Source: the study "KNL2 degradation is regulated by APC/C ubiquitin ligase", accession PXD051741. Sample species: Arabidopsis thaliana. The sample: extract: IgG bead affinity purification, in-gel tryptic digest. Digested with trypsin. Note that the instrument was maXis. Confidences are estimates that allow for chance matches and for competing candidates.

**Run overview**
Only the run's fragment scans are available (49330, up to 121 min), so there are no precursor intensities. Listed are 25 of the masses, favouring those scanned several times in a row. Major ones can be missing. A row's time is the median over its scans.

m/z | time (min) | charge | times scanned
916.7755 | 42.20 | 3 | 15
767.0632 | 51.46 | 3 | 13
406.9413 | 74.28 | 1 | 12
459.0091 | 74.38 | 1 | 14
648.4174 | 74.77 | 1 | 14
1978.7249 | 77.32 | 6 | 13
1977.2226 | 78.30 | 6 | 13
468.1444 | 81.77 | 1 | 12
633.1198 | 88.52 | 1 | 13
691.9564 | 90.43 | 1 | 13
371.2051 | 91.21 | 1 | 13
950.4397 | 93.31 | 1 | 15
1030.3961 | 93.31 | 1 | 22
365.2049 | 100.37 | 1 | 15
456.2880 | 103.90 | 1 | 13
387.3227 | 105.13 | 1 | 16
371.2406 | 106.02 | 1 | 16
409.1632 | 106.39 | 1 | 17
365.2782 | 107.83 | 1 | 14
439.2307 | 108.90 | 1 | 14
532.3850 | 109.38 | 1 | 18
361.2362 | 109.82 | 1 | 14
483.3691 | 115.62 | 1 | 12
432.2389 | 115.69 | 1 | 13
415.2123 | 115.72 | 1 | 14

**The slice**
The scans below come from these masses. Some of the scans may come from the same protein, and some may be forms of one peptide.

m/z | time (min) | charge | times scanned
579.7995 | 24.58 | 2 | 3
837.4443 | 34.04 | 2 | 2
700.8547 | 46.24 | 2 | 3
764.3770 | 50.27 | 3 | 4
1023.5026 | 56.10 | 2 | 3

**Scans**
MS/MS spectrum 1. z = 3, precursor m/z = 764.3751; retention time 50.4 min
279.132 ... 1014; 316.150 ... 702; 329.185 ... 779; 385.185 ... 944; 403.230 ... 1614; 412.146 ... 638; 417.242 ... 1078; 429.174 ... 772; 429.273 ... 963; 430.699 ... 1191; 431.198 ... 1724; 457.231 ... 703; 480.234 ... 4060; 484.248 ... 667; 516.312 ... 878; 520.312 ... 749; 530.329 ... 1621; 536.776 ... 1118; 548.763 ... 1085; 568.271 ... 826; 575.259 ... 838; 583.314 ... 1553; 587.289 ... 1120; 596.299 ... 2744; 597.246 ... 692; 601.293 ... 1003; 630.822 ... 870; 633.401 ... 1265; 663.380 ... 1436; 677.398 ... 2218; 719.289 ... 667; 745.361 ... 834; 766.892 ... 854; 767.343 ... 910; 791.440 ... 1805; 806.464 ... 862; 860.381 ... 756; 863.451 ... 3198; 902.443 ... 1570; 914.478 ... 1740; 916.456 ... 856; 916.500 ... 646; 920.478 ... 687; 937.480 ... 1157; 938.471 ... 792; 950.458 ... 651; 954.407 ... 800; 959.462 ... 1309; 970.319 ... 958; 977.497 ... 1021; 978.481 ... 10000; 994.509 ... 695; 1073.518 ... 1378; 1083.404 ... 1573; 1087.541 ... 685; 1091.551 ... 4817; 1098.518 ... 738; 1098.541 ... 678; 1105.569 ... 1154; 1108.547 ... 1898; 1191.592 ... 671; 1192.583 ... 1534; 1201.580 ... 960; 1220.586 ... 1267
Labelled peaks:
| m/z | ion |
|---|---|
| 403.230 | y7²⁺ |
| 920.478 | y8 |
| 977.497 | y9 |
| 1091.551 | y10 |
| 1220.586 | y11 |
| 1073.518 | y10-H2O |
ID: [+42.0106]-MLDNM[+15.9949]VVPLENGDVDVTMLK
Certainty: leaning
Could also be: [+42.0106]-M[+15.9949]LDNMVVPLENGDVDVTMLK (doubtful)

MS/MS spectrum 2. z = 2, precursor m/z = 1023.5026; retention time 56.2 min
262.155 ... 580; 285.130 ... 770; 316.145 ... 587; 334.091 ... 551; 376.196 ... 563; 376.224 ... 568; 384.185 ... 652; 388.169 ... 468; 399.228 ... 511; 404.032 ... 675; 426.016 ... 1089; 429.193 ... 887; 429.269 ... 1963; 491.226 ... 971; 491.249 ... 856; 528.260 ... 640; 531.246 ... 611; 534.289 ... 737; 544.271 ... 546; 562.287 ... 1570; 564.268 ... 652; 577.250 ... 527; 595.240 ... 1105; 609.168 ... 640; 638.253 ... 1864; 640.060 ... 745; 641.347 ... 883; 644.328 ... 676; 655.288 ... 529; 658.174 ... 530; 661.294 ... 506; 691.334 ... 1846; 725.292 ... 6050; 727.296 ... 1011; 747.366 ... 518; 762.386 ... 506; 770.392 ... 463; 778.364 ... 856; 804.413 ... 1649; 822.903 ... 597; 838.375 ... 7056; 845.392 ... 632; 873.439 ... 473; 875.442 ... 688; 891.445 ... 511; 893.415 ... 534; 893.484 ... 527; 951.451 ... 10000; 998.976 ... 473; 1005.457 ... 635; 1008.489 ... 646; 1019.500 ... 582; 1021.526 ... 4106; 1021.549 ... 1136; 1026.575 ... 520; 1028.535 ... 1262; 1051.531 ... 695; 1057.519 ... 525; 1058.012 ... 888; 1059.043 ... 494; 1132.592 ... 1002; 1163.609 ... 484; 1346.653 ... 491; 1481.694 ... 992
Labelled peaks:
| m/z | ion |
|---|---|
| 262.155 | y2 |
| 376.196 | y3 |
| 491.226 | y4 |
| 638.253 | y5 |
| 725.292 | y6 |
| 838.375 | y7 |
| 951.451 | y8 |
| 1481.694 | y13 |
| 661.294 | y6-CH4SO |
ID: IHQSVTDTNVILSM[+15.9949]DNSR
Certainty: leaning

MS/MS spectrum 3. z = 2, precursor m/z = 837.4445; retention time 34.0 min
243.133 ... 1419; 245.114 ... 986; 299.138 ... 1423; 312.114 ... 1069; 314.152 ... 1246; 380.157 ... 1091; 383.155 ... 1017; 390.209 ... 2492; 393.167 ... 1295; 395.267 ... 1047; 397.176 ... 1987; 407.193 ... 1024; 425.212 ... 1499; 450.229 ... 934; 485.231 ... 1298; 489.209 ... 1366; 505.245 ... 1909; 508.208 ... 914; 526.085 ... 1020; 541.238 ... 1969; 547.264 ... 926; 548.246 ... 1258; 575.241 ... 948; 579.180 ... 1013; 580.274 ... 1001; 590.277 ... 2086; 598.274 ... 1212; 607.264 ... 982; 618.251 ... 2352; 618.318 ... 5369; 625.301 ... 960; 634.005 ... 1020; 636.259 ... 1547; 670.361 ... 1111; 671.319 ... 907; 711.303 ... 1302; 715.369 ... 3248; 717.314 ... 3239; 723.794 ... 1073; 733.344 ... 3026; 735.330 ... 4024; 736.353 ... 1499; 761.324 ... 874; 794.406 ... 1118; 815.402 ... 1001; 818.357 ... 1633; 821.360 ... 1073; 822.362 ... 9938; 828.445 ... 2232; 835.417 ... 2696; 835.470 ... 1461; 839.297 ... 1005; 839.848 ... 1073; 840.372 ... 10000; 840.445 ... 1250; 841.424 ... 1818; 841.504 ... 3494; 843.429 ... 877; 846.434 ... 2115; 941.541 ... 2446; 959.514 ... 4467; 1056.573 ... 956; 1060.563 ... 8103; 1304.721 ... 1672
Labelled peaks:
| m/z | ion |
|---|---|
| 390.209 | y3 |
| 505.245 | y4 |
| 618.318 | y5 |
| 733.344 | y6 |
| 846.434 | y7 |
| 959.514 | y8 |
| 1060.563 | y9 |
| 715.369 | b7 |
| 828.445 | b8 |
| 941.541 | b9 |
| 1056.573 | b10 |
ID: TVGNNKTLLDIDNTR
Certainty: confident

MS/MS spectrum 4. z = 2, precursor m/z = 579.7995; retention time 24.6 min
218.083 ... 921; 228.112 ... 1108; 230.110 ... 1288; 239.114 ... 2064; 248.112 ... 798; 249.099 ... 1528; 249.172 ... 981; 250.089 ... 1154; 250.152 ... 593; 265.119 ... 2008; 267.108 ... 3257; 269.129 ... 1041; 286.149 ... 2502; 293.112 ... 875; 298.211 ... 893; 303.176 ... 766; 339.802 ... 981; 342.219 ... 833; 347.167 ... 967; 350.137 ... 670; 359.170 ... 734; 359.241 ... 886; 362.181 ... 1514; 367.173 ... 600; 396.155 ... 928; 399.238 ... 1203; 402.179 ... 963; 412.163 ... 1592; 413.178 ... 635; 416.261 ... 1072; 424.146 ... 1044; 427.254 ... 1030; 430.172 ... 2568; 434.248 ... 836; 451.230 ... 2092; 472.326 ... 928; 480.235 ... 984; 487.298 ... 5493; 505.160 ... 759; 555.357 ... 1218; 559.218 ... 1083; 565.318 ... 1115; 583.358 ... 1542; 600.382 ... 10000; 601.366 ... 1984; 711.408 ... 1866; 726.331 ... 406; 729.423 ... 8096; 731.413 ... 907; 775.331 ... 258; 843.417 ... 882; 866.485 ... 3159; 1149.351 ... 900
Labelled peaks:
| m/z | ion |
|---|---|
| 303.176 | y2 |
| 416.261 | y3 |
| 487.298 | y4 |
| 600.382 | y5 |
| 729.423 | y6 |
| 866.485 | y7 |
| 293.112 | b2 |
| 430.172 | b3 |
| 559.218 | b4 |
| 286.149 | y2-NH3 |
| 399.238 | y3-NH3 |
| 583.358 | y5-NH3 |
| 711.408 | y6-H2O |
| 412.163 | b3-H2O |
| 265.119 | a2 |
| 402.179 | a3 |
| 239.114 | internal EH-CO |
| 249.099 | internal EH-H2O |
| 267.108 | internal EH |
| 298.211 | internal LAL |
| 427.254 | internal ELAL |
| 451.230 | internal HELA |
ID: YEHELALRQ
Certainty: confident

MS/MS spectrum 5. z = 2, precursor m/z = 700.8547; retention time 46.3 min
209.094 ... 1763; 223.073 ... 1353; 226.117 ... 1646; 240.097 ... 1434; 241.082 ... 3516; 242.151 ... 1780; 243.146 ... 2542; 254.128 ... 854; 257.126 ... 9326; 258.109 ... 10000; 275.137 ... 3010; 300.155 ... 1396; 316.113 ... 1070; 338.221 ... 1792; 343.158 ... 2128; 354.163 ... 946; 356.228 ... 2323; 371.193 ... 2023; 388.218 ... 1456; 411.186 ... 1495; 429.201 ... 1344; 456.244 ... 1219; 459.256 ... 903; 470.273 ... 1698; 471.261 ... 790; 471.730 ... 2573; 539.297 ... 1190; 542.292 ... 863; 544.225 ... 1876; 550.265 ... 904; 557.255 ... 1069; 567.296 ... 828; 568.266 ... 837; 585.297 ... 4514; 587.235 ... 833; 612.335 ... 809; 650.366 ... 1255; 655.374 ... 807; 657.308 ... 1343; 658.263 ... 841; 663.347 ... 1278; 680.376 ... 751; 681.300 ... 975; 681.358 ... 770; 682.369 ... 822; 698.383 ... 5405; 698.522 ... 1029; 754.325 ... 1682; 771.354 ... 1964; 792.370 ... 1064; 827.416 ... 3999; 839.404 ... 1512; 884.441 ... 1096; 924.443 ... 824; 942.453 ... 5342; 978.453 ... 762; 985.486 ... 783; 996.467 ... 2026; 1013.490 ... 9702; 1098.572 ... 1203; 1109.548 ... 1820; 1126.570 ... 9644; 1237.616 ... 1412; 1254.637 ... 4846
Labelled peaks:
| m/z | ion |
|---|---|
| 275.137 | y2 |
| 388.218 | y3 |
| 459.256 | y4 |
| 243.146 | b2 |
| 356.228 | b3 |
| 470.273 | b4 |
| 585.297 | b5 |
| 698.383 | b6 |
| 827.416 | b7 |
| 942.453 | b8 |
| 471.730 | b8²⁺ |
| 1013.490 | b9 |
| 1126.570 | b10 |
| 1254.637 | b11 |
| 257.126 | y2-H2O |
| 258.109 | y2-NH3 |
| 371.193 | y3-NH3 |
| 557.255 | y5-NH3 |
| 226.117 | b2-NH3 |
| 338.221 | b3-H2O |
| 567.296 | b5-H2O |
| 568.266 | b5-NH3 |
| 680.376 | b6-H2O |
| 681.358 | b6-NH3 |
| 924.443 | b8-H2O |
| 996.467 | b9-NH3 |
| 1109.548 | b10-NH3 |
| 1237.616 | b11-NH3 |
| 1098.572 | a10 |
| 242.151 | internal LQ |
| 300.155 | internal DAL |
| 316.113 | internal EDA |
| 429.201 | internal LEDA |
| 456.244 | internal LNDL |
ID: NKLNDLEDALQQ
Certainty: confident

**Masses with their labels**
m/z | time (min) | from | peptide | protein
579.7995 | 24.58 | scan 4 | YEHELALRQ | KRT16 of Homo sapiens (or a close relative), a contaminant
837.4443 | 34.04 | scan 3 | TVGNNKTLLDIDNTR | KRT9 of Homo sapiens (or a close relative), a contaminant
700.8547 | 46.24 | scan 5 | NKLNDLEDALQQ | KRT1 of Homo sapiens (or a close relative), a contaminant
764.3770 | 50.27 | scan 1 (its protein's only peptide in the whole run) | [+42.0106]-MLDNM[+15.9949]VVPLENGDVDVTMLK (site uncertain) | QPT (rests on one peptide)
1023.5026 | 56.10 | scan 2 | IHQSVTDTNVILSM[+15.9949]DNSR (uncertain) | KRT2 of Homo sapiens (or a close relative), a contaminant, if the peptide is right